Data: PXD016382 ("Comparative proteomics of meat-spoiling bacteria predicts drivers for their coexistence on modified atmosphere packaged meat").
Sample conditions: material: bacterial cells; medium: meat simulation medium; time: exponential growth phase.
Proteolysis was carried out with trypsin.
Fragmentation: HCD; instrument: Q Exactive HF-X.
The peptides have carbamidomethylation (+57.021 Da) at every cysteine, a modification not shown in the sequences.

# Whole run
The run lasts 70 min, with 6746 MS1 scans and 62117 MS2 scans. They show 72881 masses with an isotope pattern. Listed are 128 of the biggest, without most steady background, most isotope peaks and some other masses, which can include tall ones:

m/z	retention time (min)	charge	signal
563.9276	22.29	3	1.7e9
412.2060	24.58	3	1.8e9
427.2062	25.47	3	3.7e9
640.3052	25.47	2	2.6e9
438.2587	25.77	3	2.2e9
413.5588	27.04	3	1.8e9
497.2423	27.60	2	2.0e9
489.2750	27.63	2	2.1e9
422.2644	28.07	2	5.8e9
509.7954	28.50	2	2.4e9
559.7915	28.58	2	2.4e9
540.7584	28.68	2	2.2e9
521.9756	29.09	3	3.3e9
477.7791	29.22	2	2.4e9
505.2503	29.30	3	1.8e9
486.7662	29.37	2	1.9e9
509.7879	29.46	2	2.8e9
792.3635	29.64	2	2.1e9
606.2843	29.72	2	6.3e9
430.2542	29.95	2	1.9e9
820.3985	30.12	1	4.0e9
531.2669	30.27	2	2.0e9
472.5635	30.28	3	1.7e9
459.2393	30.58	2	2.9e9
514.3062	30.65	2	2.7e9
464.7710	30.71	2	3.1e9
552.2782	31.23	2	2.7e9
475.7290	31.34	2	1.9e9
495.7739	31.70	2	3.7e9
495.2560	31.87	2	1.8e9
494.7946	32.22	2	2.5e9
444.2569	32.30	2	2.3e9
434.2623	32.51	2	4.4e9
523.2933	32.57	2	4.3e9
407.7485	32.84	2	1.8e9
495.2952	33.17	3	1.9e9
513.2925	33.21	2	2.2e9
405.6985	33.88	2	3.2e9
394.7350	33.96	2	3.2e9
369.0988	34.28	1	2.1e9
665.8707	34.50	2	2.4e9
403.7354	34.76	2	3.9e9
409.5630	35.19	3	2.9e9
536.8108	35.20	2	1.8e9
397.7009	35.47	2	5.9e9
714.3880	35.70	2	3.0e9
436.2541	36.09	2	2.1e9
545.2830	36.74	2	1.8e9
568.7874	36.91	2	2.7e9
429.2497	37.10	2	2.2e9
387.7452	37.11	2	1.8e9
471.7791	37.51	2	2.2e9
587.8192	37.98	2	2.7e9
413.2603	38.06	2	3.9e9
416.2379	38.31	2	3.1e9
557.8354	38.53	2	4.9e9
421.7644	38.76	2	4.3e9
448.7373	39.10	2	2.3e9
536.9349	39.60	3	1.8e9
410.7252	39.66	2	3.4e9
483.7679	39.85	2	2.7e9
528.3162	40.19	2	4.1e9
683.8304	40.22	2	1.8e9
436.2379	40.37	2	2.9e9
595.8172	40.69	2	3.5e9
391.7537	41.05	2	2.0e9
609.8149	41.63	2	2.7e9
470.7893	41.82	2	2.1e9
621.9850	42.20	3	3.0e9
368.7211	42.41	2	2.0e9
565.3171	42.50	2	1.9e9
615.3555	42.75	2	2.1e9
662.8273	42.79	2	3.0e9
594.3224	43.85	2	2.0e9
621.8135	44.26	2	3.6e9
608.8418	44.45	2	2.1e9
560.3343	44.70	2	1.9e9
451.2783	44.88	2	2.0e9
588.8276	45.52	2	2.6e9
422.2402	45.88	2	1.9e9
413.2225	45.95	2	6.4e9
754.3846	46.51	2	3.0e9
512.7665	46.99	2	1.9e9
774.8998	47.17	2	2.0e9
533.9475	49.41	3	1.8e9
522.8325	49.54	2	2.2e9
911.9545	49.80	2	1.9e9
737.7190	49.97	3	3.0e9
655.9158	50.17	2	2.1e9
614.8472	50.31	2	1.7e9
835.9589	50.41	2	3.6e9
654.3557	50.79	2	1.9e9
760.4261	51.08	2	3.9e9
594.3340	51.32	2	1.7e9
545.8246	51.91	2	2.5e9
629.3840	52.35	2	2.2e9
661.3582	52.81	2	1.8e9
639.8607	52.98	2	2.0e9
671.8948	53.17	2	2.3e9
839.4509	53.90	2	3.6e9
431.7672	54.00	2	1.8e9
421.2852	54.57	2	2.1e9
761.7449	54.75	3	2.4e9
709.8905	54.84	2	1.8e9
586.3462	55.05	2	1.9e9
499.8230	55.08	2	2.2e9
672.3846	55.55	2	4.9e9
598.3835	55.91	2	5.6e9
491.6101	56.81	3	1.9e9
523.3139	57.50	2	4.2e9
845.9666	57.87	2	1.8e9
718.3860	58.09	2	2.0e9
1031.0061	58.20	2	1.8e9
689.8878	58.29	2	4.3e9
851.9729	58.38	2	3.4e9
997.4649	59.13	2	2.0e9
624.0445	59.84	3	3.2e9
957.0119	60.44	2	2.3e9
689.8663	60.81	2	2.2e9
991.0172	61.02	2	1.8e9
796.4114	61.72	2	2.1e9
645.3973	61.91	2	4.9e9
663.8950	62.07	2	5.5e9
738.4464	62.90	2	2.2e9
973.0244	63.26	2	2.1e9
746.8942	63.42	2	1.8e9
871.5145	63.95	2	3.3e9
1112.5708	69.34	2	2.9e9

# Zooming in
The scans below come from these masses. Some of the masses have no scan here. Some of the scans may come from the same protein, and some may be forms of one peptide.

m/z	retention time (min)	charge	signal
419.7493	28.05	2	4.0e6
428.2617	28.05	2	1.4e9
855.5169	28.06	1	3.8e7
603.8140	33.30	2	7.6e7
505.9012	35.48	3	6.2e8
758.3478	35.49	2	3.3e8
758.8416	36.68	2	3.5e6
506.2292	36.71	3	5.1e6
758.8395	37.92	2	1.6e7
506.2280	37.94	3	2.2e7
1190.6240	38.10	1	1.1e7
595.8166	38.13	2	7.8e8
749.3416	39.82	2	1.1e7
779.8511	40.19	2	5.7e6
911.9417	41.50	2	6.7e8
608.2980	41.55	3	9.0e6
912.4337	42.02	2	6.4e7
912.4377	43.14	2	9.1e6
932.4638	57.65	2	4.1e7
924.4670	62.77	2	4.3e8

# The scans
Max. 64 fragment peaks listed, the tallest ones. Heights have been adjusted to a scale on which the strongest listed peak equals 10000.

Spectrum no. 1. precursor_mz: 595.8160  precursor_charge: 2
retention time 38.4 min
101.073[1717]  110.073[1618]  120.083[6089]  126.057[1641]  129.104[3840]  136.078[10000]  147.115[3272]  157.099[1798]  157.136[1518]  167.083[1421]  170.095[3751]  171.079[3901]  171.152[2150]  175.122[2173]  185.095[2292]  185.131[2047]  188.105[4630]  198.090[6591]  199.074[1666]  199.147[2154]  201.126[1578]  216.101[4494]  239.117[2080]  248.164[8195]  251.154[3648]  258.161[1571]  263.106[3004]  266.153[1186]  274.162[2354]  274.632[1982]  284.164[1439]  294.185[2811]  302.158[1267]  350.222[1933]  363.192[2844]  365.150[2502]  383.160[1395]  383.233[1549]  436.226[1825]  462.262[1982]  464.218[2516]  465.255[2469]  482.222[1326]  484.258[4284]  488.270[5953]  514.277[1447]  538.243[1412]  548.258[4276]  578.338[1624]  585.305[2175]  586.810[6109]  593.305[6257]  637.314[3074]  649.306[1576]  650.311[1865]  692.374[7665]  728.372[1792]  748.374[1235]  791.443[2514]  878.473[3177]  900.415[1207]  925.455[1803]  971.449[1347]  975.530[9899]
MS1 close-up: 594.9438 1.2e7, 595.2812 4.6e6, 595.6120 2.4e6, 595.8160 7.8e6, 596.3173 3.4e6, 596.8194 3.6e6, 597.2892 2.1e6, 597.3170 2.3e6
Suggested sequence: QSPSVVMVDTK
Estimated confidence: 99%
Peaks accounted for: 975.530 y9, 248.164 y2, 692.374 y6, 198.090 b2-H2O, 593.305 y5, 586.810 p-H2O^2, 488.270 y9^2, 188.105 a2, 216.101 b2, 129.104 y1-H2O, 147.115 y1, 878.473 y8, 363.192 y3, 791.443 y7, 185.095 int. SP, 199.147 int. VV, 171.152 int. VV-CO, 462.262 y4, 925.455 b9-H2O, 157.099 int. SP-CO, 101.073 a1, 199.074 b2-NH3, 383.233 int. PSVV, 514.277 int. PSVVM, 284.164 int. PSV, 167.083 int. SP-H2O, 383.160 b4-NH3, 266.153 int. PSV-H2O
Looks chimeric with: THNQGVFDAYTPEM(+15.99)R/3 at m/z 594.61, with 175.122 y1, 239.117 b2, 538.243 b5, 548.258 y4, 637.314 b6, 649.306 y5

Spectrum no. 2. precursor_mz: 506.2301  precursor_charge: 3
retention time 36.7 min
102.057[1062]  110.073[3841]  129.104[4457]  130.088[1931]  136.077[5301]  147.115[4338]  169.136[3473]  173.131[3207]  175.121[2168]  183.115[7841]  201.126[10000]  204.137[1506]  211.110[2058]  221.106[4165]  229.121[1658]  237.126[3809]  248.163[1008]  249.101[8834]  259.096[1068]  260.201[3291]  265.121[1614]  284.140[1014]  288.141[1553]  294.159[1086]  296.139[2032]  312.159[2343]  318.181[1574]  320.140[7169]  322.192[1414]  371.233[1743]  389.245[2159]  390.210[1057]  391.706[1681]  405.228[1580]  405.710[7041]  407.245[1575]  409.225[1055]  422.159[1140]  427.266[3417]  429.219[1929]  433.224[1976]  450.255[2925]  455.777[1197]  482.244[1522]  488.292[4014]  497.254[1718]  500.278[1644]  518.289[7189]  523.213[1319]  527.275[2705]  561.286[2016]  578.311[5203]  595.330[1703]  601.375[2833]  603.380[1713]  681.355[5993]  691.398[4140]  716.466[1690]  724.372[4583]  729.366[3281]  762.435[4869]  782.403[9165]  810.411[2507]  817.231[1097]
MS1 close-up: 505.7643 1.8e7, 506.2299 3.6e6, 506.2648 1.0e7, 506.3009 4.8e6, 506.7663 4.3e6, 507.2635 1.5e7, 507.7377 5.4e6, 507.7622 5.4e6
Suggested sequence: EHN(+0.98)CDCVIGLGGGK
Estimated confidence: 85%
Peaks accounted for: 249.101 b2-H2O, 129.104 y1-H2O, 147.115 y1, 488.292 y6, 110.073 imm(H), 601.375 y7, 130.088 y1-NH3, 318.181 y4, 204.137 y2, 817.231 b6, 102.057 a1

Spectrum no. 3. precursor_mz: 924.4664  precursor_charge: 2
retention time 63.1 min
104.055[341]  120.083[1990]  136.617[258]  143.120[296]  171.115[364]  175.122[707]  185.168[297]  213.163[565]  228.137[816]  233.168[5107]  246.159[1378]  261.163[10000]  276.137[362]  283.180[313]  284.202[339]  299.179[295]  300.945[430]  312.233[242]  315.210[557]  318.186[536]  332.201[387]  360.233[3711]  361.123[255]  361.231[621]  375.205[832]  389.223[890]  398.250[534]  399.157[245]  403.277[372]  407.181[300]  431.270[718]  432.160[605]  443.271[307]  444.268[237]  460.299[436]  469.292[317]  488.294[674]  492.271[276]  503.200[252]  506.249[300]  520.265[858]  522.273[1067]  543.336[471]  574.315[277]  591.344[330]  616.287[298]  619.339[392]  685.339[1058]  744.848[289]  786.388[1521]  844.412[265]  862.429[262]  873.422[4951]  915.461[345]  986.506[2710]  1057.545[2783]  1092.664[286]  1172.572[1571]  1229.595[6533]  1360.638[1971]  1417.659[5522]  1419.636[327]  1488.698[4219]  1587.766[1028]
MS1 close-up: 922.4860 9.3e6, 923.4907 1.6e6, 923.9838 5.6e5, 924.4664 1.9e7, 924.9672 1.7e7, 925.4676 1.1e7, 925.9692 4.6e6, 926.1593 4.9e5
Suggested sequence: FLVAGMGDALSTYFEAR
Estimated confidence: 99%
Peaks accounted for: 261.163 b2, 1229.595 y11, 1417.659 y13, 233.168 a2, 873.422 y7, 1488.698 y14, 360.233 b3, 1057.545 y9, 986.506 y8, 120.083 imm(F), 1360.638 y12, 1172.572 y10, 786.388 y6, 246.159 y2, 522.273 y4, 685.339 y5, 1587.766 y15, 520.265 y9-H2O^2, 375.205 y3, 228.137 int. VAG, 431.270 b4, 175.122 y1, 488.294 b5, 213.163 int. LV, 460.299 a5, 619.339 b6, 403.277 a4, 171.115 int. VA, 915.461 p-H2O^2, 104.055 imm(M), 284.202 int. LVA, 591.344 a6, 185.168 int. LV-CO, 143.120 int. VA-CO, 744.848 y14^2, 844.412 b9-H2O, 862.429 b9, 361.123 int. GMGD

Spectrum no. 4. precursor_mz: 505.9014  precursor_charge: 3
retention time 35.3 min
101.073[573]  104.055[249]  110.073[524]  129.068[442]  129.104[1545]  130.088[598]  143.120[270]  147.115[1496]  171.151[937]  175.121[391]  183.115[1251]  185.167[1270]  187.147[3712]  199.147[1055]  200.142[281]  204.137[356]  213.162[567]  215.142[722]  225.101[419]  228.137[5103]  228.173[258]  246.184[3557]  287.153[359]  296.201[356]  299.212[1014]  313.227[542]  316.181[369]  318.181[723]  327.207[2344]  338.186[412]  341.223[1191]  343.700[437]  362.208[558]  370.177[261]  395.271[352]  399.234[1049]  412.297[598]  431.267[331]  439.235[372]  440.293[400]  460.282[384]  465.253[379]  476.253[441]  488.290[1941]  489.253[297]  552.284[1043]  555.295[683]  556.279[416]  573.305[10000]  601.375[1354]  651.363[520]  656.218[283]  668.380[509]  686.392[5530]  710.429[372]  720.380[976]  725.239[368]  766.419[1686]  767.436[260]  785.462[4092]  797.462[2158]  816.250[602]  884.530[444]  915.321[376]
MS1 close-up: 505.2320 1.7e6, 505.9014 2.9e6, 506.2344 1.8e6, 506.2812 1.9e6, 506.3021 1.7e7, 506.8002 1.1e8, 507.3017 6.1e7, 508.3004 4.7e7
Against scan 2, this peptide measures about 0.99 Da lighter. Recurring here: scan 2's y1, y2, y4, y6 and y7. Moved by the same mass: that scan's b6 to 816.250.
Suggested sequence: EHNCDCVIGLGGGK
Estimated confidence: 90%
Peaks accounted for: 488.290 y6, 129.104 y1-H2O, 147.115 y1, 601.375 y7, 318.181 y4, 816.250 b6, 130.088 y1-NH3, 110.073 imm(H), 915.321 b7, 204.137 y2, 431.267 y5, 656.218 b5
Looks chimeric with: GAVVLPNGTGK/2 at m/z 506.80, with 129.068 b2, 228.137 b3, 327.207 b4, 362.208 y4, 440.293 b5, 476.253 y5, 573.305 y6, 686.392 y7, 785.462 y8, 884.530 y9

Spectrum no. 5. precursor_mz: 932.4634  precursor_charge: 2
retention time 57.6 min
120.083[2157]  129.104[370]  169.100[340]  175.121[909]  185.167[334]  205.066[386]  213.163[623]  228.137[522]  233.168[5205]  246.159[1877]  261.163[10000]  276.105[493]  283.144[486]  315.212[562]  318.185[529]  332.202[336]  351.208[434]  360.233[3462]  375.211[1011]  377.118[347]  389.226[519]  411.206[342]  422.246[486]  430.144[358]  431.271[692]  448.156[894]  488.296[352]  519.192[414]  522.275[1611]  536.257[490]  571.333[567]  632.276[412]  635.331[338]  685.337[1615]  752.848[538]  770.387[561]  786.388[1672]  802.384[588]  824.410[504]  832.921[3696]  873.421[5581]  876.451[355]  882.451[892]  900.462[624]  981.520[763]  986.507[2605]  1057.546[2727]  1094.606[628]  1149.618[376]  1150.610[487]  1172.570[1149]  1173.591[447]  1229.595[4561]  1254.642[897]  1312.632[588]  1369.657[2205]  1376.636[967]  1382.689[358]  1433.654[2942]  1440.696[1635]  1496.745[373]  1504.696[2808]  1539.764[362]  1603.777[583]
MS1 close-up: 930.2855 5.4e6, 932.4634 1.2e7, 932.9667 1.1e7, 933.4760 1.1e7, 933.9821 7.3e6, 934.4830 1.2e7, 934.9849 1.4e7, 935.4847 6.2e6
Compared with scan 3, this peptide measures about 15.99 Da heavier. The peaks in common include scan 3's y4, y5, y6, y7, y8, y9, y10 and y11. Shifted by that mass, divided by the ion's charge: that scan's b6 to 635.331, y12 to 1376.636, y13 to 1433.654, y14 to 1504.696, y14^2 to 752.848.
Suggested sequence: FLVAGM(+15.99)GDALSTYFEAR
Estimated confidence: 99%
Peaks accounted for: 261.163 b2, 873.421 y7, 233.168 a2, 1229.595 y11, 360.233 b3, 1433.654 y13, 1504.696 y14, 1057.546 y9, 986.507 y8, 1369.657 y13-CH4SO, 120.083 imm(F), 246.159 y2, 786.388 y6, 1440.696 y14-CH4SO, 685.337 y5, 522.275 y4, 1172.570 y10, 1376.636 y12, 175.121 y1, 431.271 b4, 900.462 p-CH4SO^2, 213.163 int. LV, 1312.632 y12-CH4SO, 802.384 y15^2, 1603.777 y15, 571.333 b6-CH4SO, 770.387 y15-CH4SO^2, 752.848 y14^2, 228.137 int. VAG, 276.105 int. AGM(+15.99), 205.066 int. GM(+15.99), 1539.764 y15-CH4SO, 488.296 b5, 377.118 int. GM(+15.99)GD, 635.331 b6, 185.167 int. LV-CO

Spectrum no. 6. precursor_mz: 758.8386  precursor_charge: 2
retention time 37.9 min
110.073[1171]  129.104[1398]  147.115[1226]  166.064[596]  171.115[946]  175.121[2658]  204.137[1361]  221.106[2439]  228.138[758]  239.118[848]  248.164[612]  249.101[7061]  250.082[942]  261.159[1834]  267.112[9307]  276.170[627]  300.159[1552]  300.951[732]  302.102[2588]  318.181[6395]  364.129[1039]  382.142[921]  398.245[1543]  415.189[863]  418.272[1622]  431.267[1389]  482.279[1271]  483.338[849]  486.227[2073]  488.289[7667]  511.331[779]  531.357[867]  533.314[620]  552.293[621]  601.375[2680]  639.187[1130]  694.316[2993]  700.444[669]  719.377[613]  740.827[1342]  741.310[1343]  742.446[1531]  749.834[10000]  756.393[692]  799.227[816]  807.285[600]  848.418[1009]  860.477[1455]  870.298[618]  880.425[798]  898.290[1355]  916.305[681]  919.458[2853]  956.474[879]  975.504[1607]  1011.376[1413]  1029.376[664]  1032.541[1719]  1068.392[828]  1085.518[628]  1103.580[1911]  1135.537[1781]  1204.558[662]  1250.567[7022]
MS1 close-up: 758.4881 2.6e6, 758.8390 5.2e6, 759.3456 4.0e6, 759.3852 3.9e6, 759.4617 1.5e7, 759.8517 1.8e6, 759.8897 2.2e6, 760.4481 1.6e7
Same neutral mass as scan 2, at another charge. The peaks in common include scan 2's y1, y2, y4, y6 and y7.
Suggested sequence: EHN(+0.98)CDCVIGLGGGK
Estimated confidence: 99%
Peaks accounted for: 749.834 p-H2O^2, 267.112 b2, 488.289 y6, 249.101 b2-H2O, 1250.567 y12, 318.181 y4, 694.316 y13^2, 601.375 y7, 261.159 y3, 1135.537 y11, 975.504 y10, 860.477 y9, 1011.376 b8-H2O, 129.104 y1-H2O, 431.267 y5, 204.137 y2, 898.290 b7-H2O, 147.115 y1, 110.073 imm(H), 639.187 b5-H2O, 364.129 b3-H2O, 171.115 int. IG, 382.142 b3, 239.118 a2, 1068.392 b9-H2O, 799.227 b6-H2O, 228.138 int. GLG, 916.305 b7, 700.444 y8

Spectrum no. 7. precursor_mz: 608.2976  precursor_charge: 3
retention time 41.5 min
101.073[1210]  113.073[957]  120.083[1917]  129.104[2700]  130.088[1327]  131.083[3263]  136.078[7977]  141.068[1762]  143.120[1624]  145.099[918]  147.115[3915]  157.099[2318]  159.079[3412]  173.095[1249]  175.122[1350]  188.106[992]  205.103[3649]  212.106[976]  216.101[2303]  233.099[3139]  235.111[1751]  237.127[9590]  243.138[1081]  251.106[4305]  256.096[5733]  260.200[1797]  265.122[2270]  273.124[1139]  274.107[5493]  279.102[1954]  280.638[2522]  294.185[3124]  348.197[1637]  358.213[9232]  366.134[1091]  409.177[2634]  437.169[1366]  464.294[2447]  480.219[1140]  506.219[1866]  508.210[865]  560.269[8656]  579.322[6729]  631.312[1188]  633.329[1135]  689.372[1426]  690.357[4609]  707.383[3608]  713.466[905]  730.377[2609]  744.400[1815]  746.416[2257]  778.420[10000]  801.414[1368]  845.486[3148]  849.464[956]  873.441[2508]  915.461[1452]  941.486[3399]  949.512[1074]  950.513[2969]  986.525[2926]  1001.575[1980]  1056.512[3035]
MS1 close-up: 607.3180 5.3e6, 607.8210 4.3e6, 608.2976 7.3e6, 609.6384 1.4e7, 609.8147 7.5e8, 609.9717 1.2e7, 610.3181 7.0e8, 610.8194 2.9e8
Suggested sequence: ATSNSFSNVNAGLPCGAR
Estimated confidence: 90%
Peaks accounted for: 560.269 y5, 730.377 y7, 280.638 y5^2, 120.083 imm(F), 915.461 y9, 801.414 y8, 175.122 y1, 173.095 b2, 145.099 a2
Looks chimeric with: NTGVVLETEVR/2 at m/z 608.84, with 216.101 b2, 273.124 b3, 633.329 y5, 746.416 y6, 845.486 y7, 1001.575 y9

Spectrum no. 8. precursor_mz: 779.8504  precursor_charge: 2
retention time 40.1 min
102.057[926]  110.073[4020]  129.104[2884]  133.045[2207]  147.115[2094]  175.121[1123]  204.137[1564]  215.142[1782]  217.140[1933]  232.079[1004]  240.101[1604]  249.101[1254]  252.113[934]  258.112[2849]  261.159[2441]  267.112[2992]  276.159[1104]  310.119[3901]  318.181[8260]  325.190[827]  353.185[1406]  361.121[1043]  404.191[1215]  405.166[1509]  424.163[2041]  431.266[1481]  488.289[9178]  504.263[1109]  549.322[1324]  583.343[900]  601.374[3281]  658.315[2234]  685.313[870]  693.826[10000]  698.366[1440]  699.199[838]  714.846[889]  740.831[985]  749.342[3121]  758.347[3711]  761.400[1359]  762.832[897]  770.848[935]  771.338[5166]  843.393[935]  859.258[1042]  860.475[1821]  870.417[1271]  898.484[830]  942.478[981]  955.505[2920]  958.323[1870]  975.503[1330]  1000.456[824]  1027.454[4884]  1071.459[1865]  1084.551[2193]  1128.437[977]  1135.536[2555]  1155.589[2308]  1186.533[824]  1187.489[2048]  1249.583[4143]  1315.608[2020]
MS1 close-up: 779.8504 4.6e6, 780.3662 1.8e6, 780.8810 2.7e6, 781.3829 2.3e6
Against scan 4, the neutral mass is about 43.00 Da heavier. Shared peaks include that scan's y1, y2, y4, y5, y6 and y7. Shifted by that mass: scan 4's b6 to 859.258, b7 to 958.323.
Suggested sequence: (+43.01)-EHNCDCVIGLGGGK
Estimated confidence: 80%
Peaks accounted for: 693.826 y13^2, 488.289 y6, 318.181 y4, 771.338 p-NH3^2, 1249.583 y12, 110.073 imm(H), 310.119 b2, 601.374 y7, 129.104 y1-H2O, 1135.536 y11, 261.159 y3, 133.045 imm(C(cam)), 147.115 y1, 424.163 b3, 958.323 b7, 860.475 y9, 204.137 y2, 431.266 y5, 975.503 y10, 859.258 b6, 1128.437 b9, 770.848 p-H2O^2, 252.113 int. HN, 102.057 imm(E), 685.313 y13-NH3^2

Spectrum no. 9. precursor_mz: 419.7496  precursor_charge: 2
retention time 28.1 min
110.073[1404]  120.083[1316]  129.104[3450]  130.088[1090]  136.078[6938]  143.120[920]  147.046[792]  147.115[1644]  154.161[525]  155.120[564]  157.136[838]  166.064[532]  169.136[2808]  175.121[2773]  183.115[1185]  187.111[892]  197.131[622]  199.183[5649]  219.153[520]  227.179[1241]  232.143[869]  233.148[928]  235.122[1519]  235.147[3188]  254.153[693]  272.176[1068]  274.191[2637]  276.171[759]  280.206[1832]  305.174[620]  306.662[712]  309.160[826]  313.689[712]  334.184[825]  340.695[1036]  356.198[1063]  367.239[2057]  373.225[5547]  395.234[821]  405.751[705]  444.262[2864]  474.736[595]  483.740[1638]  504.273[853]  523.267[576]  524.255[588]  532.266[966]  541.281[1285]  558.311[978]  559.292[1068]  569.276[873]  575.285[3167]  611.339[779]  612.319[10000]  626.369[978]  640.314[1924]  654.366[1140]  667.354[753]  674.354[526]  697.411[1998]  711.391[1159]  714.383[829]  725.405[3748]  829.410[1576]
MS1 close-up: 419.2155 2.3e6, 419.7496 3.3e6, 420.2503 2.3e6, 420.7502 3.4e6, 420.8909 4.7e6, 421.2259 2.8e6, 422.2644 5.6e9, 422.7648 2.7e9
Suggested sequence: IIAN(-17.03)APTR
Estimated confidence: 75%
Peaks accounted for: 612.319 y6, 199.183 a2, 373.225 y3, 725.405 y7, 444.262 y4, 175.121 y1, 367.239 a4, 280.206 b3-H2O, 541.281 y5, 227.179 b2, 356.198 y3-NH3, 395.234 b4, 276.171 y2, 306.662 y6^2, 524.255 y5-NH3, 523.267 y5-H2O

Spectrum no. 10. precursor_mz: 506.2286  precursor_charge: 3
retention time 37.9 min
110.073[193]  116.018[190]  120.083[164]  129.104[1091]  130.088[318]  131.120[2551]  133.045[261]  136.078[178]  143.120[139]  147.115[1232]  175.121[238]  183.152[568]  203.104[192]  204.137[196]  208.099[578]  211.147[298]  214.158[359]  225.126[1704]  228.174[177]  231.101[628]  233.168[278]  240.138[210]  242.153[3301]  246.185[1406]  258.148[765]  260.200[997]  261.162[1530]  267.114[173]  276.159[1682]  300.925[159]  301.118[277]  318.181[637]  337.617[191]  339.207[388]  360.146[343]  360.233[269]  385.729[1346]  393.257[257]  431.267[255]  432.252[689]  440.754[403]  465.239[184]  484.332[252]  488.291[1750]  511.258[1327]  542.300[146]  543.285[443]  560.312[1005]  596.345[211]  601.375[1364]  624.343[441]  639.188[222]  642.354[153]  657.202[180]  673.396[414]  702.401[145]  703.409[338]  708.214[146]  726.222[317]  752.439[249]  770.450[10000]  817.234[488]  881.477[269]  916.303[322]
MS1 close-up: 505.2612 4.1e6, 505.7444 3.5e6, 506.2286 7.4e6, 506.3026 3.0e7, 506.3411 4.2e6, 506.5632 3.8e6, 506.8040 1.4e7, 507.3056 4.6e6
Same neutral mass as scan 6, at another charge and at about the same time. Recurring here: scan 6's b7, y1, y2, y3, y4, y5, y6 and y7.
Suggested sequence: EHN(+0.98)CDCVIGLGGGK
Estimated confidence: 98%
Peaks accounted for: 488.291 y6, 261.162 y3, 601.375 y7, 147.115 y1, 129.104 y1-H2O, 318.181 y4, 817.234 b6, 916.303 b7, 130.088 y1-NH3, 133.045 imm(C(cam)), 431.267 y5, 639.188 b5-H2O, 204.137 y2, 110.073 imm(H), 657.202 b5, 267.114 b2

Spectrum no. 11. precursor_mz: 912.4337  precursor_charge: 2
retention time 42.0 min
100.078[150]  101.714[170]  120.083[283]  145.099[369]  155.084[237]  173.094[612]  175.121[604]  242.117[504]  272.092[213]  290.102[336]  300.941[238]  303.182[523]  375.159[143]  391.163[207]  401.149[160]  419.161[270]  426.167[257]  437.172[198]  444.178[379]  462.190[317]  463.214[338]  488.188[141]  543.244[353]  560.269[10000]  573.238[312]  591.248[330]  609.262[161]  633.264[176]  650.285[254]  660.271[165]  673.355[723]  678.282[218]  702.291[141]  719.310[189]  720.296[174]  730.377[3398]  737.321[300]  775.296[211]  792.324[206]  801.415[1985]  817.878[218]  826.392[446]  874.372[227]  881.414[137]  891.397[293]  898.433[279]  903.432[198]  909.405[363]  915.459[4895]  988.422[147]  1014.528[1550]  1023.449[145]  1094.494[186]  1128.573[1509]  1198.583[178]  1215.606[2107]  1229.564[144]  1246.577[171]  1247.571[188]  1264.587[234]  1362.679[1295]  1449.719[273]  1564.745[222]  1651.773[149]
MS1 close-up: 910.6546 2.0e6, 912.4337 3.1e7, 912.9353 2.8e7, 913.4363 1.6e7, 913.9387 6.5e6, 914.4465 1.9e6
Against scan 7, the neutral mass is about 0.98 Da heavier. Recurring here: scan 7's b2, y1, y5, y7, y8 and y9.
Suggested sequence: ATSN(+0.98)SFSNVNAGLPCGAR
Estimated confidence: 99%
Peaks accounted for: 560.269 y5, 915.459 y9, 730.377 y7, 1215.606 y12, 801.415 y8, 1014.528 y10, 1128.573 y11, 1362.679 y13, 673.355 y6, 173.094 b2, 175.121 y1, 303.182 y3, 242.117 b3-H2O, 826.392 y16^2, 444.178 b5-H2O, 145.099 a2, 909.405 b9, 543.244 y5-NH3, 463.214 y4, 290.102 int. SN(+0.98)S, 591.248 b6-H2O, 462.190 b5, 891.397 b9-H2O, 120.083 imm(F), 898.433 y9-NH3, 1449.719 y14, 155.084 b2-H2O, 1264.587 b13, 1564.745 y15, 817.878 y16-NH3^2, 678.282 b7-H2O, 272.092 int. SN(+0.98)S-H2O, 792.324 b8-H2O, 437.172 int. SN(+0.98)SF, 903.432 p-H2O^2, 1247.571 b13-NH3, 1094.494 b11, 1198.583 y12-NH3, 1246.577 b13-H2O, 609.262 b6, 1651.773 y16, 1023.449 b10, 375.159 b4, 881.414 a9

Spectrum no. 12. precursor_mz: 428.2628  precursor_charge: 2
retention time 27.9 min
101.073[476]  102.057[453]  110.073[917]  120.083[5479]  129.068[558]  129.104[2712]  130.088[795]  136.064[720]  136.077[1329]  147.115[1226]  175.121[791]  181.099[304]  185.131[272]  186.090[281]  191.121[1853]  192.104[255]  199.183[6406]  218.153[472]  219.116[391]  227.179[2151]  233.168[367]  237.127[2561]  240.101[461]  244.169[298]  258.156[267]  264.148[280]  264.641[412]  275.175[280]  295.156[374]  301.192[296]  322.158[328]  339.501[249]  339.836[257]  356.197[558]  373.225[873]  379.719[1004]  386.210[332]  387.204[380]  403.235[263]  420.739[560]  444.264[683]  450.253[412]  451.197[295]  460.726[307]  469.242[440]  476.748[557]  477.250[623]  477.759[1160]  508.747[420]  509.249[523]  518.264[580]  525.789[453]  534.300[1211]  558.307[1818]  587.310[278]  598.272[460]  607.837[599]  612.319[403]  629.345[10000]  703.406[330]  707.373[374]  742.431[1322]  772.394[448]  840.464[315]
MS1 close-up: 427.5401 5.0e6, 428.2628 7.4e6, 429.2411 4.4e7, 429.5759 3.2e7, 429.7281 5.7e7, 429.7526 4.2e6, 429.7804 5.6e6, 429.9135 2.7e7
Suggested sequence: IIANAPTR
Estimated confidence: 99%
Peaks accounted for: 629.345 y6, 199.183 a2, 227.179 b2, 558.307 y5, 742.431 y7, 373.225 y3, 175.121 y1, 444.264 y4, 356.197 y3-NH3, 612.319 y6-NH3, 186.090 int. AN, 185.131 int. IA

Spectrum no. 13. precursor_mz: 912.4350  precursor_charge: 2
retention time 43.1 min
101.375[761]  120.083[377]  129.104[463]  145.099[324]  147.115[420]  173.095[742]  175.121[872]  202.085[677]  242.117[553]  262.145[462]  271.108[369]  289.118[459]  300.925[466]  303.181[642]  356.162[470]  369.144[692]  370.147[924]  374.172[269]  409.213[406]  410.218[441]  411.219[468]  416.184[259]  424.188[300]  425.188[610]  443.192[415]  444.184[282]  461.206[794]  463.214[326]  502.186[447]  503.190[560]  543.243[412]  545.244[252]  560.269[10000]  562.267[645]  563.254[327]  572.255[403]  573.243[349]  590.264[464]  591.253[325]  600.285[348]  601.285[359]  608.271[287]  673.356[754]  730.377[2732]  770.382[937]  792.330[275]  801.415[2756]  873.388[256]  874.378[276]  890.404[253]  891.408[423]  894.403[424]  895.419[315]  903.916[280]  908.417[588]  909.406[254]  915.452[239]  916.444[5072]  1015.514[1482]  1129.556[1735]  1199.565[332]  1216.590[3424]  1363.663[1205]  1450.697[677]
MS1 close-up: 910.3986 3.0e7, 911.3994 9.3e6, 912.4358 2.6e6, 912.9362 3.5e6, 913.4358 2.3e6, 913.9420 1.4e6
The same precursor as scan 11. A modification may sit on another residue here, which would move the fragments between the two sites. Recurring here: that scan's b2, y1, y3, y4, y5, y6, y7 and y8.
Suggested sequence: ATSNSFSNVN(+0.98)AGLPCGAR
Estimated confidence: 99%
Peaks accounted for: 560.269 y5, 916.444 y9, 1216.590 y12, 801.415 y8, 730.377 y7, 1129.556 y11, 1015.514 y10, 1363.663 y13, 175.121 y1, 461.206 b5, 673.356 y6, 173.095 b2, 202.085 int. SN, 1450.697 y14, 303.181 y3, 908.417 b9, 242.117 b3-H2O, 356.162 b4-H2O, 590.264 b6-H2O, 289.118 int. SNS, 443.192 b5-H2O, 543.243 y5-NH3, 120.083 imm(F), 271.108 int. SNS-H2O, 600.285 y12-NH3^2, 1199.565 y12-NH3, 463.214 y4, 591.253 b6-NH3, 145.099 a2, 608.271 b6, 903.916 p-NH3^2, 792.330 b8-NH3, 374.172 b4, 416.184 int. SNVN(+0.98)

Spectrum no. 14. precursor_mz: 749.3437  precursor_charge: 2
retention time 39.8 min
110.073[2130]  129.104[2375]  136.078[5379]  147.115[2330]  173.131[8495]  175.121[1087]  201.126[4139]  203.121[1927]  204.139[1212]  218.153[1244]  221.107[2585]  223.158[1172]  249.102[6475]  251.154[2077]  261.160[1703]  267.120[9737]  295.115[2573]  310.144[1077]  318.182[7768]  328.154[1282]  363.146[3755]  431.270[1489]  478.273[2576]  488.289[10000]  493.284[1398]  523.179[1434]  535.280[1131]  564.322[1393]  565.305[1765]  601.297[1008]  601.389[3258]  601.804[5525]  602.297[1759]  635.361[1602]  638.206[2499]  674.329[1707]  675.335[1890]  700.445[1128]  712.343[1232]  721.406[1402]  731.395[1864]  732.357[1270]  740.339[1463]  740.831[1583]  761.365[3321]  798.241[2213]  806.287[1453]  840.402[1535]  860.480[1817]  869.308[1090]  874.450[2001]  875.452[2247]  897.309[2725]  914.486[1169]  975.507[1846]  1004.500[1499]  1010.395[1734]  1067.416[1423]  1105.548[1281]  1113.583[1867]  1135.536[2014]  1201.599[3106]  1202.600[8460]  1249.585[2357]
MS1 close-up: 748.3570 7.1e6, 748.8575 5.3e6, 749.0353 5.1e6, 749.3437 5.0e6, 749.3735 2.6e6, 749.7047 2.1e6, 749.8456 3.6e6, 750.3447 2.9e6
Against scan 4, this peptide measures about 18.01 Da lighter. Shared peaks include that scan's y1, y2, y4, y5 and y6. Moved by the same mass: that scan's b5 to 638.206, b6 to 798.241, b7 to 897.309.
Suggested sequence: (-18.01)-EHNCDCVIGLGGGK
Estimated confidence: 75%
Peaks accounted for: 488.289 y6, 318.182 y4, 249.102 b2, 363.146 b3, 897.309 b7, 221.107 a2, 638.206 b5, 129.104 y1-H2O, 1249.585 y12, 147.115 y1, 798.241 b6, 110.073 imm(H), 1135.536 y11, 975.507 y10, 860.480 y9, 1010.395 b8, 261.160 y3, 740.831 p-NH3^2, 431.270 y5, 740.339 p-H2O^2, 523.179 b4, 1067.416 b9, 204.139 y2, 700.445 y8

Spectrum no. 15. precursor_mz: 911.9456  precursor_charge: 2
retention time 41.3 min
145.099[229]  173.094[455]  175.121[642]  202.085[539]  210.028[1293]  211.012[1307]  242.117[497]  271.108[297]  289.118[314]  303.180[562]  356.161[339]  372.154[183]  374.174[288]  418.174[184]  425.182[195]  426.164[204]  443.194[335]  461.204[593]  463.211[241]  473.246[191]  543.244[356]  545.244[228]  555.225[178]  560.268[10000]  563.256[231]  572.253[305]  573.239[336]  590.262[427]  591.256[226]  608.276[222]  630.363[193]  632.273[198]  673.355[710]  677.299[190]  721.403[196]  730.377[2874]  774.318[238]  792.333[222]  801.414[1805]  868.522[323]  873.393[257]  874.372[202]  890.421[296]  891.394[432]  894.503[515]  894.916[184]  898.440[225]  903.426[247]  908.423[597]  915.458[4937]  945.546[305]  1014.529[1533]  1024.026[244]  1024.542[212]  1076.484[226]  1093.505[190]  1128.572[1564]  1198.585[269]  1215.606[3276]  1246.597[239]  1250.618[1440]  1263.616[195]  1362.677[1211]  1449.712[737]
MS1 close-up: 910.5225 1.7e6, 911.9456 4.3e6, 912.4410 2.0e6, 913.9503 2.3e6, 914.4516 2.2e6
The same neutral mass as scan 7, in a different charge state and at about the same time. Recurring here: that scan's b2, y1, y5, y7, y8 and y9.
Suggested sequence: ATSNSFSNVNAGLPCGAR
Estimated confidence: 99%
Peaks accounted for: 560.268 y5, 915.458 y9, 1215.606 y12, 730.377 y7, 801.414 y8, 1128.572 y11, 1014.529 y10, 1362.677 y13, 1449.712 y14, 673.355 y6, 175.121 y1, 908.423 b9, 461.204 b5, 303.180 y3, 202.085 int. SN, 242.117 b3-H2O, 173.094 b2, 891.394 b9-NH3, 590.262 b6-H2O, 543.244 y5-NH3, 356.161 b4-H2O, 443.194 b5-H2O, 289.118 int. SNS, 271.108 int. SNS-H2O, 374.174 b4, 1198.585 y12-NH3, 903.426 p-NH3^2, 463.211 y4, 1246.597 b13-NH3, 145.099 a2, 1076.484 b11-NH3, 898.440 y9-NH3, 608.276 b6, 792.333 b8-NH3, 1263.616 b13, 677.299 b7-H2O, 1093.505 b11

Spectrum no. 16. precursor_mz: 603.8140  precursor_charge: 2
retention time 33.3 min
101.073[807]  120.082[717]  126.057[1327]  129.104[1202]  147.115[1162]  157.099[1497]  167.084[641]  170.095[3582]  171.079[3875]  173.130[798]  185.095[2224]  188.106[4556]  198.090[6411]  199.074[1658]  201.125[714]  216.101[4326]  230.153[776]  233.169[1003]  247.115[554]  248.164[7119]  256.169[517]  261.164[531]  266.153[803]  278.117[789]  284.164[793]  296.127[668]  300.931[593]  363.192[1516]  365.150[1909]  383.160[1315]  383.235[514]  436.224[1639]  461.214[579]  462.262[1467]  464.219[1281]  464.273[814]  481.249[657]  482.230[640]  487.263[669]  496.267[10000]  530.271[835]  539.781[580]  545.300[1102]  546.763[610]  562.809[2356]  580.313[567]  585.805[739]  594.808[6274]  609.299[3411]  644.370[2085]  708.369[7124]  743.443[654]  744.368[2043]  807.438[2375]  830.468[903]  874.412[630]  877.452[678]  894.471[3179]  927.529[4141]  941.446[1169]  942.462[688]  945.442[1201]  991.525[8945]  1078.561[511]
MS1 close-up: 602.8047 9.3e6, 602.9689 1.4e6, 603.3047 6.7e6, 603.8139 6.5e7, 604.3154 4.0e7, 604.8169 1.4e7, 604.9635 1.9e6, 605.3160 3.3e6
Against scan 1, the neutral mass is about 16.00 Da heavier. Recurring here: scan 1's b2, y1, y2, y3 and y4. Moved by the same mass: scan 1's y5 to 609.299, y6 to 708.369, y7 to 807.438, y8 to 894.471, y9 to 991.525.
Suggested sequence: QSPSVVM(+15.99)VDTK
Estimated confidence: 99%
Peaks accounted for: 496.267 y9^2, 991.525 y9, 708.369 y6, 248.164 y2, 198.090 b2-H2O, 594.808 p-H2O^2, 188.106 a2, 216.101 b2, 927.529 y9-CH4SO, 609.299 y5, 894.471 y8, 807.438 y7, 185.095 int. SP, 644.370 y6-CH4SO, 199.074 b2-NH3, 363.192 y3, 157.099 int. SP-CO, 462.262 y4, 383.160 b4-NH3, 129.104 y1-H2O, 941.446 b9-H2O, 147.115 y1, 545.300 y5-CH4SO, 830.468 y8-CH4SO, 530.271 int. PSVVM(+15.99), 101.073 a1, 266.153 int. PSV-H2O, 284.164 int. PSV, 230.153 y2-H2O, 877.452 y8-NH3, 487.263 y9-H2O^2, 296.127 b3-NH3, 481.249 b5-H2O, 743.443 y7-CH4SO, 167.084 int. SP-H2O, 482.230 b5-NH3, 539.781 y10^2, 461.214 int. VM(+15.99)VD, 580.313 b6-H2O, 247.115 int. VM(+15.99), 383.235 int. PSVV, 1078.561 y10

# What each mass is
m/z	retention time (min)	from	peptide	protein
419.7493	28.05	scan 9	IIAN(-17.03)APTR (uncertain)	gldA, if the peptide is right
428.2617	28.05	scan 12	IIANAPTR	gldA
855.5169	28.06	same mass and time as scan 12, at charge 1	IIANAPTR	gldA
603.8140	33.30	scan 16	QSPSVVM(+15.99)VDTK	gldA
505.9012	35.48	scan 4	EHNCDCVIGLGGGK	gldA
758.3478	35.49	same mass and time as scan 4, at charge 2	EHNCDCVIGLGGGK	gldA
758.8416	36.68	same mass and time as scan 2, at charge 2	EHN(+0.98)CDCVIGLGGGK	gldA
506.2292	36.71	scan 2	EHN(+0.98)CDCVIGLGGGK	gldA
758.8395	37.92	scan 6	EHN(+0.98)CDCVIGLGGGK	gldA
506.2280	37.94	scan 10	EHN(+0.98)CDCVIGLGGGK	gldA
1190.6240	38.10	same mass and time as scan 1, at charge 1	QSPSVVMVDTK	gldA
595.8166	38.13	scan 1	QSPSVVMVDTK	gldA
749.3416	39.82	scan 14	(-18.01)-EHNCDCVIGLGGGK (uncertain)	gldA, if the peptide is right
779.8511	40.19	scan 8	(+43.01)-EHNCDCVIGLGGGK (uncertain)	gldA, if the peptide is right
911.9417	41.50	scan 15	ATSNSFSNVNAGLPCGAR	gldA
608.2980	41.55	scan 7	ATSNSFSNVNAGLPCGAR	gldA
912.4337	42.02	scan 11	ATSN(+0.98)SFSNVNAGLPCGAR	gldA
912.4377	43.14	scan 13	ATSNSFSNVN(+0.98)AGLPCGAR	gldA
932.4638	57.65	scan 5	FLVAGM(+15.99)GDALSTYFEAR	gldA
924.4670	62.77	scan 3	FLVAGMGDALSTYFEAR	gldA

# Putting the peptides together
- Scans 1, 2, 3, 4, 5, 6, 7, 10, 11, 12, 13, 15 and 16: 5 peptides of Glycerol dehydrogenase (gldA, A0A2R8A444). These scans cover residues 82-95 and 143-196 of its 376 residues. Scans 8, 9 and 14 may belong here too.